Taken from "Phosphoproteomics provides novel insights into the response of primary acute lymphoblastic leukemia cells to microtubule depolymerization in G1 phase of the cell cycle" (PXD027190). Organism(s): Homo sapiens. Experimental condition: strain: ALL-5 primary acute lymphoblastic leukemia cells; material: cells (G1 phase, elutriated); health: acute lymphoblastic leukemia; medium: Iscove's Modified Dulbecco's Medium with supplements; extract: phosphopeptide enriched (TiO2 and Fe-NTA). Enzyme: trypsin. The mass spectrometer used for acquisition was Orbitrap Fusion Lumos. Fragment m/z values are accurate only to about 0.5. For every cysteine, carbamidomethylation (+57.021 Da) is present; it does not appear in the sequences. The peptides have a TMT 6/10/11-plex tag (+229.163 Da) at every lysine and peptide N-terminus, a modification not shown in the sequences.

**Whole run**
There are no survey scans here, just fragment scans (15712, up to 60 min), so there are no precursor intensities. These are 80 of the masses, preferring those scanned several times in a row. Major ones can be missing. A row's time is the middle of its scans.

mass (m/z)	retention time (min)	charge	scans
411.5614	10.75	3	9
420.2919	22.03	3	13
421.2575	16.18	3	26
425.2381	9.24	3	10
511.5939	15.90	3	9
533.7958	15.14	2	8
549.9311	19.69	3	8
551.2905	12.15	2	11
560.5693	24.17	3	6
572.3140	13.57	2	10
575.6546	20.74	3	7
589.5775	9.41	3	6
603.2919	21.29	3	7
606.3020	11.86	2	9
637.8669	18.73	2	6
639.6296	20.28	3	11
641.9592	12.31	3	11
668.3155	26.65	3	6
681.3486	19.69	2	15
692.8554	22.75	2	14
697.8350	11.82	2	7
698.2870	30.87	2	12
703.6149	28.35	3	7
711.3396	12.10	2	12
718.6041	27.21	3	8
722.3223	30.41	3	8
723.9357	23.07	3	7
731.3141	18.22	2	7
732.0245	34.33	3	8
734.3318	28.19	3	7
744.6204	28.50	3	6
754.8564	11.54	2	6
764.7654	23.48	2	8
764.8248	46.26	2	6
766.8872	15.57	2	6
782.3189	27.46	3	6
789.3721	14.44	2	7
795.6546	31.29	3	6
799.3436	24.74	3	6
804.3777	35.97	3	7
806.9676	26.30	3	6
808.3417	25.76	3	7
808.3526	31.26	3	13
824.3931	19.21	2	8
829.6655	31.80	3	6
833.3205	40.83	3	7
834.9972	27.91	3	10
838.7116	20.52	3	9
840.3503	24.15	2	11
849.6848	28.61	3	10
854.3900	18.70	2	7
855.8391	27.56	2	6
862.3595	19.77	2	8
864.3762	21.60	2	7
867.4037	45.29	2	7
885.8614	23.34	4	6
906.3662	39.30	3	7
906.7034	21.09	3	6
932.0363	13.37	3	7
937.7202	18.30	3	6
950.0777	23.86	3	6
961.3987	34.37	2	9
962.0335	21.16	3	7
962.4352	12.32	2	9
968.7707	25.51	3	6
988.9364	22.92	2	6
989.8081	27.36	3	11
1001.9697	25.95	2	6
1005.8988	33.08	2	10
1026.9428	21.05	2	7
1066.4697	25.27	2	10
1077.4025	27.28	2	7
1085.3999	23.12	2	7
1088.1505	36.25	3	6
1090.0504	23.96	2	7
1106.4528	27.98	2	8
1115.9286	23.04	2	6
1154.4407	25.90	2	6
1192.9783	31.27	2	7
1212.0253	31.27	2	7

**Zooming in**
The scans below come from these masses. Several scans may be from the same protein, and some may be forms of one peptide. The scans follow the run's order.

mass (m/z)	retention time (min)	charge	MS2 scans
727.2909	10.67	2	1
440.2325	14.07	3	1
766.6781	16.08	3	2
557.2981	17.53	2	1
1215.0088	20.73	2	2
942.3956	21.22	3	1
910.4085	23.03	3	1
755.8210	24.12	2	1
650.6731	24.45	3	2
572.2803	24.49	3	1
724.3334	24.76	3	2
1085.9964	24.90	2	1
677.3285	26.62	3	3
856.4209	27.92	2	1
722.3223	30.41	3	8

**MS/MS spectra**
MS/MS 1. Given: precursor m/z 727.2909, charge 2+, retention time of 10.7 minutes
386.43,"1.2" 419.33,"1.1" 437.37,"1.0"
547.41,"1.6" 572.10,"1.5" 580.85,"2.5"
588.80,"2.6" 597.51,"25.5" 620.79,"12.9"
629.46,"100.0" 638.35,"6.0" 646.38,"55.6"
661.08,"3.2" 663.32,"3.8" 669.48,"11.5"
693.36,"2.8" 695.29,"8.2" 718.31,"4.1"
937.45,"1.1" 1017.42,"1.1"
Fragment assignments:
- 646.38: y_5-17
- 718.31: precursor-18^2
- 663.32: y_5
- 661.08: b_8^2
- 693.36: b_4-98
- 386.43: b_1
- 1017.42: b_6
Best match: RS[Phospho]AS[Phospho]PERM[Oxidation]D, probability 99%
Source protein: Serine/arginine-rich splicing factor 7 (SRSF7, Q16629)

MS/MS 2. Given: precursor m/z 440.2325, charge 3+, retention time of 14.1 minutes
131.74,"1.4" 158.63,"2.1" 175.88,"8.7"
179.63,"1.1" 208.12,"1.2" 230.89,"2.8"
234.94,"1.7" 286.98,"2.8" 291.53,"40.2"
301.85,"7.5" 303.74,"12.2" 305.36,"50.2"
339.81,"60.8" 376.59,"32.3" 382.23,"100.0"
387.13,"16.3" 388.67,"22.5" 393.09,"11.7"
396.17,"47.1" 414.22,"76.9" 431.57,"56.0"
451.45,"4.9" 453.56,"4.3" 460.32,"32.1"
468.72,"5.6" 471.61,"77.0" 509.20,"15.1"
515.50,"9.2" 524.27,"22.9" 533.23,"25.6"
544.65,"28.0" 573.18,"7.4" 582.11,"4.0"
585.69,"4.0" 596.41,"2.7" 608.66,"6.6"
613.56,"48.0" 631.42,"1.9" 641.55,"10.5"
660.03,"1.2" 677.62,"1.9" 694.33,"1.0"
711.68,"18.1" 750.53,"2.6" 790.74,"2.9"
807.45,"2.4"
Fragment assignments:
- 471.61: b_3
- 431.57: y_3
- 396.17: b_6-98^2
- 544.65: y_4
- 524.27: b_8-98^2
- 388.67: b_5^2
- 711.68: y_5
- 509.20: b_7^2
- 573.18: b_8^2
- 608.66: b_4
- 790.74: b_6-98
- 750.53: y_6-98
- 677.62: b_5-98
Best match: ALGHS[Phospho]IQQR, probability 99%
Source protein: Mitochondrial potassium channel (CCDC51, Q96ER9)

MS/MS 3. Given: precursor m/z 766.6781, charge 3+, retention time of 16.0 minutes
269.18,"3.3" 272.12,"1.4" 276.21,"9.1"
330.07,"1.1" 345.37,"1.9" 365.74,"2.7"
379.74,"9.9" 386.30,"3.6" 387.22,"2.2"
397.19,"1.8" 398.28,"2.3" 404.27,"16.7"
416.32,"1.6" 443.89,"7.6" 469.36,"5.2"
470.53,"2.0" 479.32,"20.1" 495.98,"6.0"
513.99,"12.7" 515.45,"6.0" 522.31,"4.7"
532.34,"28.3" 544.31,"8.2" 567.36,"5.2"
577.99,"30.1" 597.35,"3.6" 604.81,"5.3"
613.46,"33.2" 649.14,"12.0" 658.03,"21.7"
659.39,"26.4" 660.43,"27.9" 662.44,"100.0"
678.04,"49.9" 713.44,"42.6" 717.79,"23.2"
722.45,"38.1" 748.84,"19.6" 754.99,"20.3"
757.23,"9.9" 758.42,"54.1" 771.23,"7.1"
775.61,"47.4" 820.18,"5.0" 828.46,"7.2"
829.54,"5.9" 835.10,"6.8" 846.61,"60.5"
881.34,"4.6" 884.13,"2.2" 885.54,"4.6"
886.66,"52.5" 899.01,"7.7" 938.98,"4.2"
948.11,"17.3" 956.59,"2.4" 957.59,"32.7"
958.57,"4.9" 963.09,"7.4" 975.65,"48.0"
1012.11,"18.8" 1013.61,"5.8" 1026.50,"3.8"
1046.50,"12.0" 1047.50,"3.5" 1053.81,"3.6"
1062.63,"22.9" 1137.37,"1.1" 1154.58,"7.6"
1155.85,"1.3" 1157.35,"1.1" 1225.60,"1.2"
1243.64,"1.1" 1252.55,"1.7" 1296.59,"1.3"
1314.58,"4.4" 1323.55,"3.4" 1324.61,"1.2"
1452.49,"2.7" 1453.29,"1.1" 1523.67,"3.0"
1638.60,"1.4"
Fragment assignments:
- 662.44: b_10^2
- 846.61: y_7
- 758.42: b_5
- 886.66: b_6
- 678.04: b_11-98^2
- 975.65: y_8
- 775.61: y_6
- 713.44: b_12-98^2
- 613.46: b_10-98^2
- 957.59: b_7
- 577.99: b_9-98^2
- 532.34: y_4
- 660.43: y_5
- 659.39: b_4
- 717.79: b_11-18^2
- 1062.63: b_17^2
- 658.03: y_12-98^2
- 479.32: b_7^2 or y_8-18^2
- 1012.11: b_16^2
- 948.11: b_15^2
- 404.27: y_3
- 513.99: b_8-98^2
- 1046.50: y_9
- 276.21: y_2
- 544.31: b_3
- 899.01: b_15-98^2
- 1154.58: b_9-98
- 963.09: b_16-98^2
- 828.46: y_7-18
- 835.10: b_14-98^2
- 1013.61: b_17-98^2
- 938.98: b_15-18^2
- 1026.50: b_8-98
- 386.30: y_3-18
- 1047.50: y_9 isotope
- 398.28: b_2-18
- 884.13: b_14^2
- 345.37: b_1
- 1252.55: b_9
- 416.32: b_2
- 1225.60: b_10-98
- 1243.64: y_11-98
Best match: DAQDVQAS[Phospho]QAEADQQQTR, probability 99%
Source protein: Ribosome-binding protein 1 (RRBP1, Q9P2E9)

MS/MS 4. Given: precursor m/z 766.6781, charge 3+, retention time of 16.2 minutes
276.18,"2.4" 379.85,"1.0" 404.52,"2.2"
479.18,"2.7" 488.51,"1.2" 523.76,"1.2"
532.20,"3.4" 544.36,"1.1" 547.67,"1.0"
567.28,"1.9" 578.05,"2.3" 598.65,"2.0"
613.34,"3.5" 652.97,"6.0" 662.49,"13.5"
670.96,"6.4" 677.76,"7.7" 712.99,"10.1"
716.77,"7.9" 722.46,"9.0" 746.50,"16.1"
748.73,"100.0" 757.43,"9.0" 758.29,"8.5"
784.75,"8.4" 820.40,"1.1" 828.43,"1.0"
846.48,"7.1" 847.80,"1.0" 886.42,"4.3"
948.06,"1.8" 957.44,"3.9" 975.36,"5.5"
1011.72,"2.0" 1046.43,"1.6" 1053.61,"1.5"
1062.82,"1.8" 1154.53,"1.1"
Same precursor as scan 3 and at about the same time. Recurring here: scan 3's b_6, y_2, y_4, y_7, y_8 and y_9.
Fragment assignments:
- 662.49: b_10^2 or y_11-18^2
- 757.43: y_6-18
- 677.76: b_11-98^2
- 846.48: y_7
- 975.36: y_8
- 886.42: b_6
- 613.34: b_10-98^2
- 532.20: y_4
- 276.18: y_2
- 578.05: b_9-98^2
- 1046.43: y_9
- 1154.53: b_9-98
Best match: DAQDVQAS[Phospho]QAEADQQQTR, probability 99%
Source protein: Ribosome-binding protein 1 (RRBP1, Q9P2E9)

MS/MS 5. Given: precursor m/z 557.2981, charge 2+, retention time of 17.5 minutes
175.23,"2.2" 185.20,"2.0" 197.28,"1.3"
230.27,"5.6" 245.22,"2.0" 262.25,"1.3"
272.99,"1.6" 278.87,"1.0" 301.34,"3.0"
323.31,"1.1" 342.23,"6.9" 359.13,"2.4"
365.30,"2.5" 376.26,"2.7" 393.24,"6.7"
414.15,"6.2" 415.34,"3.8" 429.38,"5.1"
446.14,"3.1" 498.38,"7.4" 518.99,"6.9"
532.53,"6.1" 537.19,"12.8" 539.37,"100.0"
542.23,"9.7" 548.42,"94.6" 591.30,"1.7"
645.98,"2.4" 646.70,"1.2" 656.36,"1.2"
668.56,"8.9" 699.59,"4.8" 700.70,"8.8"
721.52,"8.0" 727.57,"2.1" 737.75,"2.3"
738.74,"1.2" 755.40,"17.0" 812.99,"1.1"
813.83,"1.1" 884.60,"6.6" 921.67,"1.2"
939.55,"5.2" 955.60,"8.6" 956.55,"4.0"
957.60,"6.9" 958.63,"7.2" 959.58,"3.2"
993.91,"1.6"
Fragment assignments:
- 548.42: precursor-18^2
- 755.40: b_4
- 668.56: b_3
- 721.52: y_6
- 342.23: y_3-17
- 393.24: b_1
- 939.55: b_6
- 429.38: y_4-17
- 365.30: a_1
- 359.13: y_3
- 175.23: y_1
- 245.22: y_2-17
- 262.25: y_2
Best match: YFQSPSR, probability 99%
Source protein: Serine/arginine-rich splicing factor 7 (SRSF7, Q16629)

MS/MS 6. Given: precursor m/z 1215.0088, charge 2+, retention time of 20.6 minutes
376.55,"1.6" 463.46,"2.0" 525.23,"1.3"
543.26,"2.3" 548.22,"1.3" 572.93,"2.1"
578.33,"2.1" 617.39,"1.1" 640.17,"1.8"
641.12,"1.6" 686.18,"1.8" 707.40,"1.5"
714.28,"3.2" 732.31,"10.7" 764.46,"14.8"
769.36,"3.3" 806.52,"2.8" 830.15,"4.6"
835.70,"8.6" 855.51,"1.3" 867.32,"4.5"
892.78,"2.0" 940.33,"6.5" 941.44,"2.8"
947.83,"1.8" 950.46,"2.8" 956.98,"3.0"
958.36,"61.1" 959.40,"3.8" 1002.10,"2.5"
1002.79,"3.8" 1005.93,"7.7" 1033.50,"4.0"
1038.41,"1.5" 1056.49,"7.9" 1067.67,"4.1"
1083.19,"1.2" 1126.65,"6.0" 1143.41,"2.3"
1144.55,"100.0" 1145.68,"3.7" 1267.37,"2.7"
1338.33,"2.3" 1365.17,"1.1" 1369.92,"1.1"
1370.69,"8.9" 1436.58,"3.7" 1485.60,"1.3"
Fragment assignments: none
Best match: no reliable match

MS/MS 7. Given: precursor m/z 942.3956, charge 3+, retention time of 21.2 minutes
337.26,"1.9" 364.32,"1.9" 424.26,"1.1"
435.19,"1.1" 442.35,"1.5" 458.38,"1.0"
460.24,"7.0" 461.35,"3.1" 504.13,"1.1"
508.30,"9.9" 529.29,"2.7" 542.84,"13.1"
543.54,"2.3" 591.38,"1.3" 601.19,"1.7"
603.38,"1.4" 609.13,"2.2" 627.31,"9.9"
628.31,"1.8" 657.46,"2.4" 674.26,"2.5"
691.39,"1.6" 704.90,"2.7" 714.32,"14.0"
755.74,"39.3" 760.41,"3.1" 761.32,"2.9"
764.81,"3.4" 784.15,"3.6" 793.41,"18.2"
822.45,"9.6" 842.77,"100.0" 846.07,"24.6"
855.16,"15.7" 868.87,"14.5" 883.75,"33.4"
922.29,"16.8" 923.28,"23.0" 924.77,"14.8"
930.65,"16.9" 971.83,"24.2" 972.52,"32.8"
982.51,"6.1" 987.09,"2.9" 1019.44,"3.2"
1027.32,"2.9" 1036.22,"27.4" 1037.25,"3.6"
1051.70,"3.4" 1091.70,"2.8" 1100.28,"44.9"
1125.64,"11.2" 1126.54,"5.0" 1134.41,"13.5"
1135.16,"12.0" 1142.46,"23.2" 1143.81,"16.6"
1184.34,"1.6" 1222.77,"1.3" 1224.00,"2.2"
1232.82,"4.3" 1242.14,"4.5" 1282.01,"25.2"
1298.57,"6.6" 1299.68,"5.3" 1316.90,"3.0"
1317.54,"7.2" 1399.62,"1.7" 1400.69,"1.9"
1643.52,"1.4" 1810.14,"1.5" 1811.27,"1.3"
Fragment assignments:
- 842.77: b_13^2
- 1100.28: b_17^2
- 755.74: y_7 or b_11-18^2
- 883.75: y_8
- 1036.22: b_16^2
- 1282.01: b_20^2
- 971.83: b_15^2
- 1142.46: y_10
- 923.28: b_15-98^2
- 922.29: b_14^2
- 1143.81: y_11-98
- 542.84: b_8-98^2
- 1125.64: y_10-17
- 508.30: b_7^2
- 627.31: y_6
- 1317.54: b_21^2
- 460.24: y_5
- 1298.57: y_12
- 982.51: y_9
- 1299.68: y_12 isotope
- 1126.54: y_10-17 isotope
- 1232.82: b_20-98^2
- 784.15: b_12-18^2
- 1027.32: b_16-18^2
- 987.09: b_16-98^2
- 529.29: y_6-98
- 657.46: y_7-98
- 628.31: y_6 isotope
Best match: QGADREES[Phospho]PM[Oxidation]TGVCVQQS[Phospho]PVASS, probability 85%; QGADREES[Phospho]PM[Oxidation]TGVCVQQSPVASS[Phospho], probability 10%
Same sequence; the site is what is uncertain.
Source protein: Dual specificity tyrosine-phosphorylation-regulated kinase 1A (DYRK1A, Q13627)

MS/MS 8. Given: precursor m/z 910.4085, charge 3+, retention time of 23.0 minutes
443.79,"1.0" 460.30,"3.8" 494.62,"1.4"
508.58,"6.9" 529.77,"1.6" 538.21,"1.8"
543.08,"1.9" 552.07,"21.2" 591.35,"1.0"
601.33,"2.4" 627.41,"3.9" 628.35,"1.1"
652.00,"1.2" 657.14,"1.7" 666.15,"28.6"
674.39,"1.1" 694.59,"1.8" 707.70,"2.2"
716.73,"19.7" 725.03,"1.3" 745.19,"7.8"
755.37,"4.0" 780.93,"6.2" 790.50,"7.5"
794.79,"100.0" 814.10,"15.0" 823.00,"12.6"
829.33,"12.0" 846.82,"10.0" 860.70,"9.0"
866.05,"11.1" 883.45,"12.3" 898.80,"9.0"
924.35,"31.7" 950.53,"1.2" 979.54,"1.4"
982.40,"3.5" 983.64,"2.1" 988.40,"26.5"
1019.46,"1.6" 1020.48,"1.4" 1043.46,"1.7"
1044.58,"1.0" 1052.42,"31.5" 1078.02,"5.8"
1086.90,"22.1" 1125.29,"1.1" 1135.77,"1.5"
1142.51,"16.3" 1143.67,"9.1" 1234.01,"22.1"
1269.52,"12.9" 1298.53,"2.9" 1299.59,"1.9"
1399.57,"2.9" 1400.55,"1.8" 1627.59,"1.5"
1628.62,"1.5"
Relative to scan 7, this peptide measures about 95.96 Da lighter. The peaks in common include scan 7's b_7^2, y_5, y_6, y_8, y_9, y_10 and y_12. Moved by the same mass, divided by the ion's charge: that scan's b_13^2 to 794.79, b_16^2 to 988.40, b_17^2 to 1052.42, b_20^2 to 1234.01, b_21^2 to 1269.52.
Fragment assignments:
- 794.79: b_13^2
- 924.35: b_15^2
- 1052.42: b_17^2
- 666.15: b_10^2
- 988.40: b_16^2
- 1086.90: b_18-98^2
- 1234.01: b_20^2
- 552.07: b_8^2
- 716.73: b_11^2
- 1142.51: y_10
- 1269.52: b_21^2
- 883.45: y_8
- 1143.67: y_10 isotope
- 745.19: b_12^2
- 508.58: b_7^2
- 755.37: y_7
- 627.41: y_6
- 460.30: y_5
- 982.40: y_9
- 1298.53: y_12
- 1399.57: y_13
- 601.33: b_4
- 1299.59: y_12 isotope
- 1400.55: y_13 isotope
- 628.35: y_6 isotope
Best match: QGADREESPMTGVCVQQS[Phospho]PVASS, probability 70%; QGADREESPMTGVCVQQSPVASS[Phospho], probability 25%
Same sequence; the site is what is uncertain.
Source protein: Dual specificity tyrosine-phosphorylation-regulated kinase 1A (DYRK1A, Q13627)

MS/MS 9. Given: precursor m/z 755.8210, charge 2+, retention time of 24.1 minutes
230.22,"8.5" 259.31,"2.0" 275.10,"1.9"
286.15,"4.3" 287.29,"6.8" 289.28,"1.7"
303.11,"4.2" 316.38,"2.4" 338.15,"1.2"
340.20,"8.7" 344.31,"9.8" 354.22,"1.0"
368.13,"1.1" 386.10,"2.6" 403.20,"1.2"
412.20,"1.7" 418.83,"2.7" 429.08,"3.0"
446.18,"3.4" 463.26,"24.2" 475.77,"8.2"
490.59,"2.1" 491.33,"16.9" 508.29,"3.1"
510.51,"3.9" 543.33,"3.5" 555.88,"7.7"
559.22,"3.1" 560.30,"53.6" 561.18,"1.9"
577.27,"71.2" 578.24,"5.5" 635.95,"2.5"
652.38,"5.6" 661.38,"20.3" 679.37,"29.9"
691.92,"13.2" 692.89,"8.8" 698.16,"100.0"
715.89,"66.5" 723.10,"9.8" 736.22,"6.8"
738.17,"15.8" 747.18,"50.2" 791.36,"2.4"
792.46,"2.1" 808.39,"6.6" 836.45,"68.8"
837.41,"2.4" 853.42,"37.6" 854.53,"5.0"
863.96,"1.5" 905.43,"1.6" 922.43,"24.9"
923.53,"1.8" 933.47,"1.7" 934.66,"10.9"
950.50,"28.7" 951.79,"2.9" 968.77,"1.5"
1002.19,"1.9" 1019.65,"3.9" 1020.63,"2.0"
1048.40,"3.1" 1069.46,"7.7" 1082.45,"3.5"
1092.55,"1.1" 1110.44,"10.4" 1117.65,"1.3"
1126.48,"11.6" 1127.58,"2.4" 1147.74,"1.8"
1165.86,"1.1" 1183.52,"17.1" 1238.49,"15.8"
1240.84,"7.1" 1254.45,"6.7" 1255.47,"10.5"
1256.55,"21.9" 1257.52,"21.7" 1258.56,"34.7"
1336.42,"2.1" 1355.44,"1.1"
Fragment assignments:
- 577.27: y_4
- 836.45: b_6-98
- 560.30: b_4-98
- 747.18: precursor-18^2
- 853.42: y_6
- 950.50: b_7-98
- 922.43: y_7-98
- 463.26: y_3
- 491.33: b_3
- 1238.49: b_9-98
- 1126.48: y_9-98
- 1110.44: b_8-98
- 344.31: b_2
- 1069.46: y_8-98
- 287.29: b_1
- 578.24: y_4 isotope
- 854.53: y_6 isotope
- 286.15: y_2-17
- 303.11: y_2
- 446.18: y_3-17
- 559.22: y_4-18
- 1048.40: b_7
- 1127.58: y_9-98 isotope
- 316.38: a_2
- 837.41: b_6-98 isotope
- 1336.42: b_9
- 259.31: a_1
- 561.18: b_4-98 isotope
- 923.53: y_7-98 isotope
Best match: GGFS[Phospho]FENCQR, probability 99%
Source protein: Proteasome subunit beta type-10 (PSMB10, P40306)

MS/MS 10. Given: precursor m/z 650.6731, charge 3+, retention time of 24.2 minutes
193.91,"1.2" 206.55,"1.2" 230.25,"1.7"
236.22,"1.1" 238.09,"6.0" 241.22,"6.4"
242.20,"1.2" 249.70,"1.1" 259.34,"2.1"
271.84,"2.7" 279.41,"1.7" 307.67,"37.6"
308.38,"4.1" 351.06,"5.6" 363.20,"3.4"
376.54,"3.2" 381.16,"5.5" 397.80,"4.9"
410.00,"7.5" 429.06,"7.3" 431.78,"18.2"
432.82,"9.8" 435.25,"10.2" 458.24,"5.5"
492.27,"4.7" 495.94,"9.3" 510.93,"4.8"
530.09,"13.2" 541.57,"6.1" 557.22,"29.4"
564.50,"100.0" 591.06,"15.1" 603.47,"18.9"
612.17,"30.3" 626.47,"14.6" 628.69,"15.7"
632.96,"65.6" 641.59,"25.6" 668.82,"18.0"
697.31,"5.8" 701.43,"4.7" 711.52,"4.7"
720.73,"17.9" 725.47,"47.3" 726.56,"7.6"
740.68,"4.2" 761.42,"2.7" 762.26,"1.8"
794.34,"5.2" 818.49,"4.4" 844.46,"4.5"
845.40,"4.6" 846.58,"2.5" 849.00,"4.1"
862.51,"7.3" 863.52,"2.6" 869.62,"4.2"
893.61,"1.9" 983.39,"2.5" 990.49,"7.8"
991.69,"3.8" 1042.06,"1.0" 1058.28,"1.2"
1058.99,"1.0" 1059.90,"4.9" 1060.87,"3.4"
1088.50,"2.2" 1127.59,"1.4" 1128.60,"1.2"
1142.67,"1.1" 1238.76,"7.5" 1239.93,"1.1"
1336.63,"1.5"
Fragment assignments:
- 564.50: b_8-98^2
- 725.47: y_7
- 307.67: b_3^2
- 557.22: y_5
- 431.78: b_5^2
- 668.82: y_12^2
- 530.09: b_7^2
- 495.94: y_10-98^2
- 990.49: y_10-98
- 1238.76: y_12-98
- 862.51: b_5
- 794.34: y_8-98
- 397.80: y_8-98^2
- 844.46: b_5-18
- 740.68: b_12-98^2
- 363.20: y_7^2
- 761.42: b_4
- 863.52: b_5 isotope
- 1088.50: y_10
- 893.61: y_9-98
- 1336.63: y_12
- 1127.59: b_8-98
- 1128.60: b_8-98 isotope
- 1239.93: y_12-98 isotope
Best match: RIDFTPVS[Phospho]PAPSPTR, probability 99%
Source protein: PABIR family member 2 (PABIR2, Q7Z309)

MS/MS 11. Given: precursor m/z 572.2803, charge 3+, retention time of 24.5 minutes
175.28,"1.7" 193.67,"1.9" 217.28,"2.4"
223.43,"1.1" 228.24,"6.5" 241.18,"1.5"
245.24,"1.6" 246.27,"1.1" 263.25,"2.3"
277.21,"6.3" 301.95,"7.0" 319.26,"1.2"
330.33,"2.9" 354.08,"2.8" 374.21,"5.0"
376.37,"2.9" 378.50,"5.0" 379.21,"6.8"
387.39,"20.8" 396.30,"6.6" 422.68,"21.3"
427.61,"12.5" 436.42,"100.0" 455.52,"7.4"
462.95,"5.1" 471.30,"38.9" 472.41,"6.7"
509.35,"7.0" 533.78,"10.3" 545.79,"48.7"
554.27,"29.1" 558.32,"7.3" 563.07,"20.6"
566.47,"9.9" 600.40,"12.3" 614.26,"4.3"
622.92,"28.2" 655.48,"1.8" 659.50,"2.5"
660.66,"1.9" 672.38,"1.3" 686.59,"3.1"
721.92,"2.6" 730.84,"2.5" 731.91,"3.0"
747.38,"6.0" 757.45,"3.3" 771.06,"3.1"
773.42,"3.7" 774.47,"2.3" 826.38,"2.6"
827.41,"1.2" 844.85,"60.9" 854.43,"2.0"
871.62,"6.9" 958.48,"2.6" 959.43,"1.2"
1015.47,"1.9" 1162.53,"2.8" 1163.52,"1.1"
Fragment assignments:
- 844.85: y_7
- 471.30: y_4
- 622.92: b_8^2
- 422.68: y_7^2
- 387.39: b_5-98^2
- 600.40: y_5
- 566.47: precursor-18^3
- 455.52: b_2-98
- 558.32: b_7^2
- 509.35: b_7-98^2
- 301.95: b_3-98^2
- 871.62: b_5
- 379.21: b_4^2
- 472.41: y_4 isotope
- 277.21: b_2^2
- 747.38: y_6
- 773.42: b_5-98
- 757.45: b_4
- 686.59: b_10-98^2
- 771.06: b_11^2
- 330.33: b_4-98^2
- 1162.53: y_10
- 958.48: y_8
- 721.92: b_11-98^2
- 659.50: b_4-98
- 774.47: b_5-98 isotope
- 854.43: b_5-17
- 959.43: y_8 isotope
- 1163.52: y_10 isotope
Best match: RS[Phospho]FGNPFEPQAR, probability 99%
Source protein: Calcium/calmodulin-dependent protein kinase kinase 1 (CAMKK1, Q8N5S9)

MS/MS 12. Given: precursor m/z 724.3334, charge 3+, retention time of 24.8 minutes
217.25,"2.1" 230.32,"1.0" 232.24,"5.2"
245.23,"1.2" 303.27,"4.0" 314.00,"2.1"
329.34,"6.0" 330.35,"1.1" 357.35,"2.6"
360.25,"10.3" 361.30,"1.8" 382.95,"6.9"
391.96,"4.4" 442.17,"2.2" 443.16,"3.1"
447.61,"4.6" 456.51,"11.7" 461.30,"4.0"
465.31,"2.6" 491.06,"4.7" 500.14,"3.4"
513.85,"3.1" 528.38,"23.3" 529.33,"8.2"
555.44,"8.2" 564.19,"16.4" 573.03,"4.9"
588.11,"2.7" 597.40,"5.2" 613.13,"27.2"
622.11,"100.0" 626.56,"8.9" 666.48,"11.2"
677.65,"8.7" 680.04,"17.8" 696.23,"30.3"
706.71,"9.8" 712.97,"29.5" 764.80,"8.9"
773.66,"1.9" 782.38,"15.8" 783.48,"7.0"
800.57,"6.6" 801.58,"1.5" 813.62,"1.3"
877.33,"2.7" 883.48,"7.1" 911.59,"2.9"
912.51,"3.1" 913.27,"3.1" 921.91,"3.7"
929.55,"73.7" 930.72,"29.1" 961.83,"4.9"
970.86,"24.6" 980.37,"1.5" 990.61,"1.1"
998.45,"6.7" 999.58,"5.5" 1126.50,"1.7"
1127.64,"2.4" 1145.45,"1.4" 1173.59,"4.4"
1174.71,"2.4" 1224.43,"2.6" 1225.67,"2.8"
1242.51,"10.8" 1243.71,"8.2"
Fragment assignments:
- 622.11: y_11^2
- 929.55: b_7
- 930.72: b_7 isotope
- 970.86: b_16^2
- 528.38: y_5
- 782.38: y_7
- 1242.51: y_11
- 626.56: b_4
- 555.44: b_3
- 529.33: y_5 isotope
- 883.48: y_8
- 783.48: y_7 isotope
- 998.45: y_9
- 800.57: b_6
- 329.34: b_1
- 597.40: y_6-98
- 232.24: y_2
- 573.03: y_11-98^2
- 1173.59: b_9
- 303.27: y_3
- 921.91: y_17^2
- 911.59: b_7-18
- 1174.71: b_9 isotope
- 801.58: b_6 isotope
- 1145.45: y_10
Best match: VPEASSEPFDTSS[Phospho]PQAGR, probability 90%; VPEASSEPFDTS[Phospho]SPQAGR, probability 10%
Same sequence; the site is what is uncertain.
Source protein: Zinc fingers and homeoboxes protein 3 (ZHX3, Q9H4I2)

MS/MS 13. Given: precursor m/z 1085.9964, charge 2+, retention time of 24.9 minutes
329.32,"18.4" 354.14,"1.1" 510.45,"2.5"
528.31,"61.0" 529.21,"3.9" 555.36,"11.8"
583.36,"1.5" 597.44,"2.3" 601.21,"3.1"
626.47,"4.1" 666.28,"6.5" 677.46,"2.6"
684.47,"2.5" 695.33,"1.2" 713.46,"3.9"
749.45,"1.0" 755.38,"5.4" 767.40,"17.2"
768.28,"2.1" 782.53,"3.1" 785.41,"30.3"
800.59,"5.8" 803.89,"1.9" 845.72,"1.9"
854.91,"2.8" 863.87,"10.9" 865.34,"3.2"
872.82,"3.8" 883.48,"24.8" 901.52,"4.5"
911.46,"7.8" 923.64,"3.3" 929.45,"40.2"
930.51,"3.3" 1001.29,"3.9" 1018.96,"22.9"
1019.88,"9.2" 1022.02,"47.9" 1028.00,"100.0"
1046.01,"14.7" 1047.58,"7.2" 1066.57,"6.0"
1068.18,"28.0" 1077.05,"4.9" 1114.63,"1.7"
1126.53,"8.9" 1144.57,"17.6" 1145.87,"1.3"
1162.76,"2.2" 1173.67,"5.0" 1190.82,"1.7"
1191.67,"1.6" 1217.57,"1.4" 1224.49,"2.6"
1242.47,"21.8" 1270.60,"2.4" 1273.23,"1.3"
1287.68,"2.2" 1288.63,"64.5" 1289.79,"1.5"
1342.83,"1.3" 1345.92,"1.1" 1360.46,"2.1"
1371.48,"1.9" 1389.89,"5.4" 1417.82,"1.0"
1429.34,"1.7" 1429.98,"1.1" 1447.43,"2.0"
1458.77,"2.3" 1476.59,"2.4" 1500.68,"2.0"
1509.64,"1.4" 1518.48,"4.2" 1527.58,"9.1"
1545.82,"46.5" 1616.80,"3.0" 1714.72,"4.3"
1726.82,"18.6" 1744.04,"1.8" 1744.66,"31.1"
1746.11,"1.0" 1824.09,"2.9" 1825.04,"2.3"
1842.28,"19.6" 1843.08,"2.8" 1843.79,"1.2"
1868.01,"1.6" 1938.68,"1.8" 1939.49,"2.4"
Same neutral mass as scan 12, at another charge and at about the same time. Recurring here: that scan's b_3, b_4, b_6, b_7, b_9, y_5, y_8 and y_11.
Fragment assignments:
- 1288.63: b_10
- 528.31: y_5
- 1545.82: y_14 or b_13-98
- 929.45: b_7
- 1744.66: y_17-98
- 785.41: y_8-98
- 883.48: y_8
- 1242.47: y_11
- 329.32: b_1
- 1144.57: y_11-98
- 555.36: b_3
- 1527.58: y_14-18
- 911.46: b_7-18
- 1047.58: y_10-98
- 800.59: b_6
- 1389.89: b_11
- 1173.67: b_9
- 1077.05: precursor-18^2
- 901.52: a_7
- 626.47: b_4
- 713.46: b_5
- 529.21: y_5 isotope
- 930.51: b_7 isotope
- 865.34: y_8-18
- 1616.80: y_15
- 1224.49: y_11-18
- 684.47: y_7-98
- 1270.60: b_10-18
- 1476.59: b_12
- 597.44: y_6-98
- 1360.46: y_13-98
- 1289.79: b_10 isotope
Best match: VPEASSEPFDTSS[Phospho]PQAGR, probability 99%
Source protein: Zinc fingers and homeoboxes protein 3 (ZHX3, Q9H4I2)

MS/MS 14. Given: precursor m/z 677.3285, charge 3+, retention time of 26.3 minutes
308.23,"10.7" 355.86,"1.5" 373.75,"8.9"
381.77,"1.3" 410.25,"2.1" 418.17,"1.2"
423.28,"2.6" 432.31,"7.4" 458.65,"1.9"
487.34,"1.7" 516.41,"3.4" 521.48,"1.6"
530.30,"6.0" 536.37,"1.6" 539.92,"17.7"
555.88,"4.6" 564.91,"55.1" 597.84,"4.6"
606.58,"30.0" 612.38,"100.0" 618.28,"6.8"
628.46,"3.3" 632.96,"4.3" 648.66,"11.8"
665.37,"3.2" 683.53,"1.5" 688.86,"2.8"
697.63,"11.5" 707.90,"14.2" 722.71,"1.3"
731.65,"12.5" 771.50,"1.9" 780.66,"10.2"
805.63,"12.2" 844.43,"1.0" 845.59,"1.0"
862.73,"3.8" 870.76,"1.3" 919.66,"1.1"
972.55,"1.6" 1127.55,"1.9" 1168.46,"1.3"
Relative to scan 10, the neutral mass is about 79.97 Da heavier. Shared peaks include scan 10's b_7^2. Shifted by that mass: scan 10's y_7 to 805.63, y_10 to 1168.46.
Fragment assignments:
- 539.92: y_4
- 805.63: y_7
- 648.66: b_10-98^2
- 697.63: b_10^2
- 780.66: b_12-98^2
- 530.30: b_7^2
- 1127.55: b_8-98
- 1168.46: y_10
Best match: RIDFTPVS[Phospho]PAPS[Phospho]PTR, probability 95%
Source protein: PABIR family member 2 (PABIR2, Q7Z309)

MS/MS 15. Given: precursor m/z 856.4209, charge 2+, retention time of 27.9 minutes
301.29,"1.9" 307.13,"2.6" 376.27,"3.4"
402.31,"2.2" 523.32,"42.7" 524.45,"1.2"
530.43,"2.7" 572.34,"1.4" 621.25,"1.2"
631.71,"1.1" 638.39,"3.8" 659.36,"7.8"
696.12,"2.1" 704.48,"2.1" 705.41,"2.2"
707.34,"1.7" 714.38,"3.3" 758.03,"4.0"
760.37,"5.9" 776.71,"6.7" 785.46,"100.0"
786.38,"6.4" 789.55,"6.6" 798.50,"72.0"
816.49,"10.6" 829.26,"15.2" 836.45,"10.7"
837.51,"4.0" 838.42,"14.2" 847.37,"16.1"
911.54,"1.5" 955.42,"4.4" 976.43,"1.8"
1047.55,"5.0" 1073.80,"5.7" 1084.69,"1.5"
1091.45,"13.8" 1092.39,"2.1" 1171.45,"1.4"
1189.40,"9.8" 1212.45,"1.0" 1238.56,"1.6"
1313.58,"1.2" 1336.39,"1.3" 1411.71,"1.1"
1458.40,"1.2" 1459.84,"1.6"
Fragment assignments:
- 785.46: y_4
- 523.32: y_2
- 847.37: precursor-18^2
- 829.26: b_6-98
- 1091.45: b_8-98
- 1189.40: b_8
- 659.36: b_4
- 786.38: y_4 isotope
- 760.37: b_5
- 955.42: y_6-98
- 638.39: y_3
- 376.27: y_1
- 530.43: b_3
- 402.31: b_2
- 1092.39: b_8-98 isotope
- 976.43: b_7-98
- 1238.56: b_9-98
- 1084.69: y_7-98
- 1171.45: b_8-18
- 1313.58: y_9-98
- 524.45: y_2 isotope
Best match: ATQETS[Phospho]FDFK, probability 98%
Source protein: Nucleolus and neural progenitor protein (NEPRO, Q6NW34)

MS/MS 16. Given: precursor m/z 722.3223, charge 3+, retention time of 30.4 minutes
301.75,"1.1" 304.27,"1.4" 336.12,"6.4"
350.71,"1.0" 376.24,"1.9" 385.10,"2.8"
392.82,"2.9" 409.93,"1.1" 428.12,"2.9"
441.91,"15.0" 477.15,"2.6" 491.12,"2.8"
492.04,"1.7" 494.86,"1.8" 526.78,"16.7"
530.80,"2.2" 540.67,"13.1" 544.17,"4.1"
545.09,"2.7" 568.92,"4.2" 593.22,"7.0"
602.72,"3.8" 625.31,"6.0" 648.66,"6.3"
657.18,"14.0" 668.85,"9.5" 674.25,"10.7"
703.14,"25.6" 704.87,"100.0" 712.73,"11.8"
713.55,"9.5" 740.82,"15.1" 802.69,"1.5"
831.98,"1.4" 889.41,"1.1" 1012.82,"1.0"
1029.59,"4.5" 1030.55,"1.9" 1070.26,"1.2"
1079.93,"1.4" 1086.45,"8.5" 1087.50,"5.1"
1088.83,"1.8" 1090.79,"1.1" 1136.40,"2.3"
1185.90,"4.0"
Fragment assignments: none
Best match: unassigned

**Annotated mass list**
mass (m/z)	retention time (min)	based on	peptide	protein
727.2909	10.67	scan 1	RS[Phospho]AS[Phospho]PERM[Oxidation]D	SRSF7
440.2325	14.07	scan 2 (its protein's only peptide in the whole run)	ALGHS[Phospho]IQQR	CCDC51 (rests on one peptide)
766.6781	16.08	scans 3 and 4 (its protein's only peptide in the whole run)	DAQDVQAS[Phospho]QAEADQQQTR	RRBP1 (rests on one peptide)
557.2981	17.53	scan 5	YFQSPSR	SRSF7
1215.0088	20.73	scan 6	unknown	-
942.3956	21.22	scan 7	QGADREES[Phospho]PM[Oxidation]TGVCVQQS[Phospho]PVASS (site uncertain)	DYRK1A
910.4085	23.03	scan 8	QGADREESPMTGVCVQQS[Phospho]PVASS (site uncertain)	DYRK1A
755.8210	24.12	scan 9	GGFS[Phospho]FENCQR	PSMB10
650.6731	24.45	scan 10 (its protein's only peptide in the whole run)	RIDFTPVS[Phospho]PAPSPTR	PABIR2 (rests on one peptide)
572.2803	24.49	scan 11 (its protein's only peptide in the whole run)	RS[Phospho]FGNPFEPQAR	CAMKK1 (rests on one peptide)
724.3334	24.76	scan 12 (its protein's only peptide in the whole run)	VPEASSEPFDTSS[Phospho]PQAGR (site uncertain)	ZHX3 (rests on one peptide)
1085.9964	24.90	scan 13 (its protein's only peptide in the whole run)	VPEASSEPFDTSS[Phospho]PQAGR	ZHX3 (rests on one peptide)
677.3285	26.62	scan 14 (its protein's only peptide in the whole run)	RIDFTPVS[Phospho]PAPS[Phospho]PTR	PABIR2 (rests on one peptide)
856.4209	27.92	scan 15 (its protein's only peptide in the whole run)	ATQETS[Phospho]FDFK	NEPRO (rests on one peptide)
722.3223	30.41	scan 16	unknown	-

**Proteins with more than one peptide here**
- Scans 1 and 5: 2 peptides of Serine/arginine-rich splicing factor 7 (SRSF7, Q16629). These scans cover residues 189-195 and 230-238 of its 238 residues.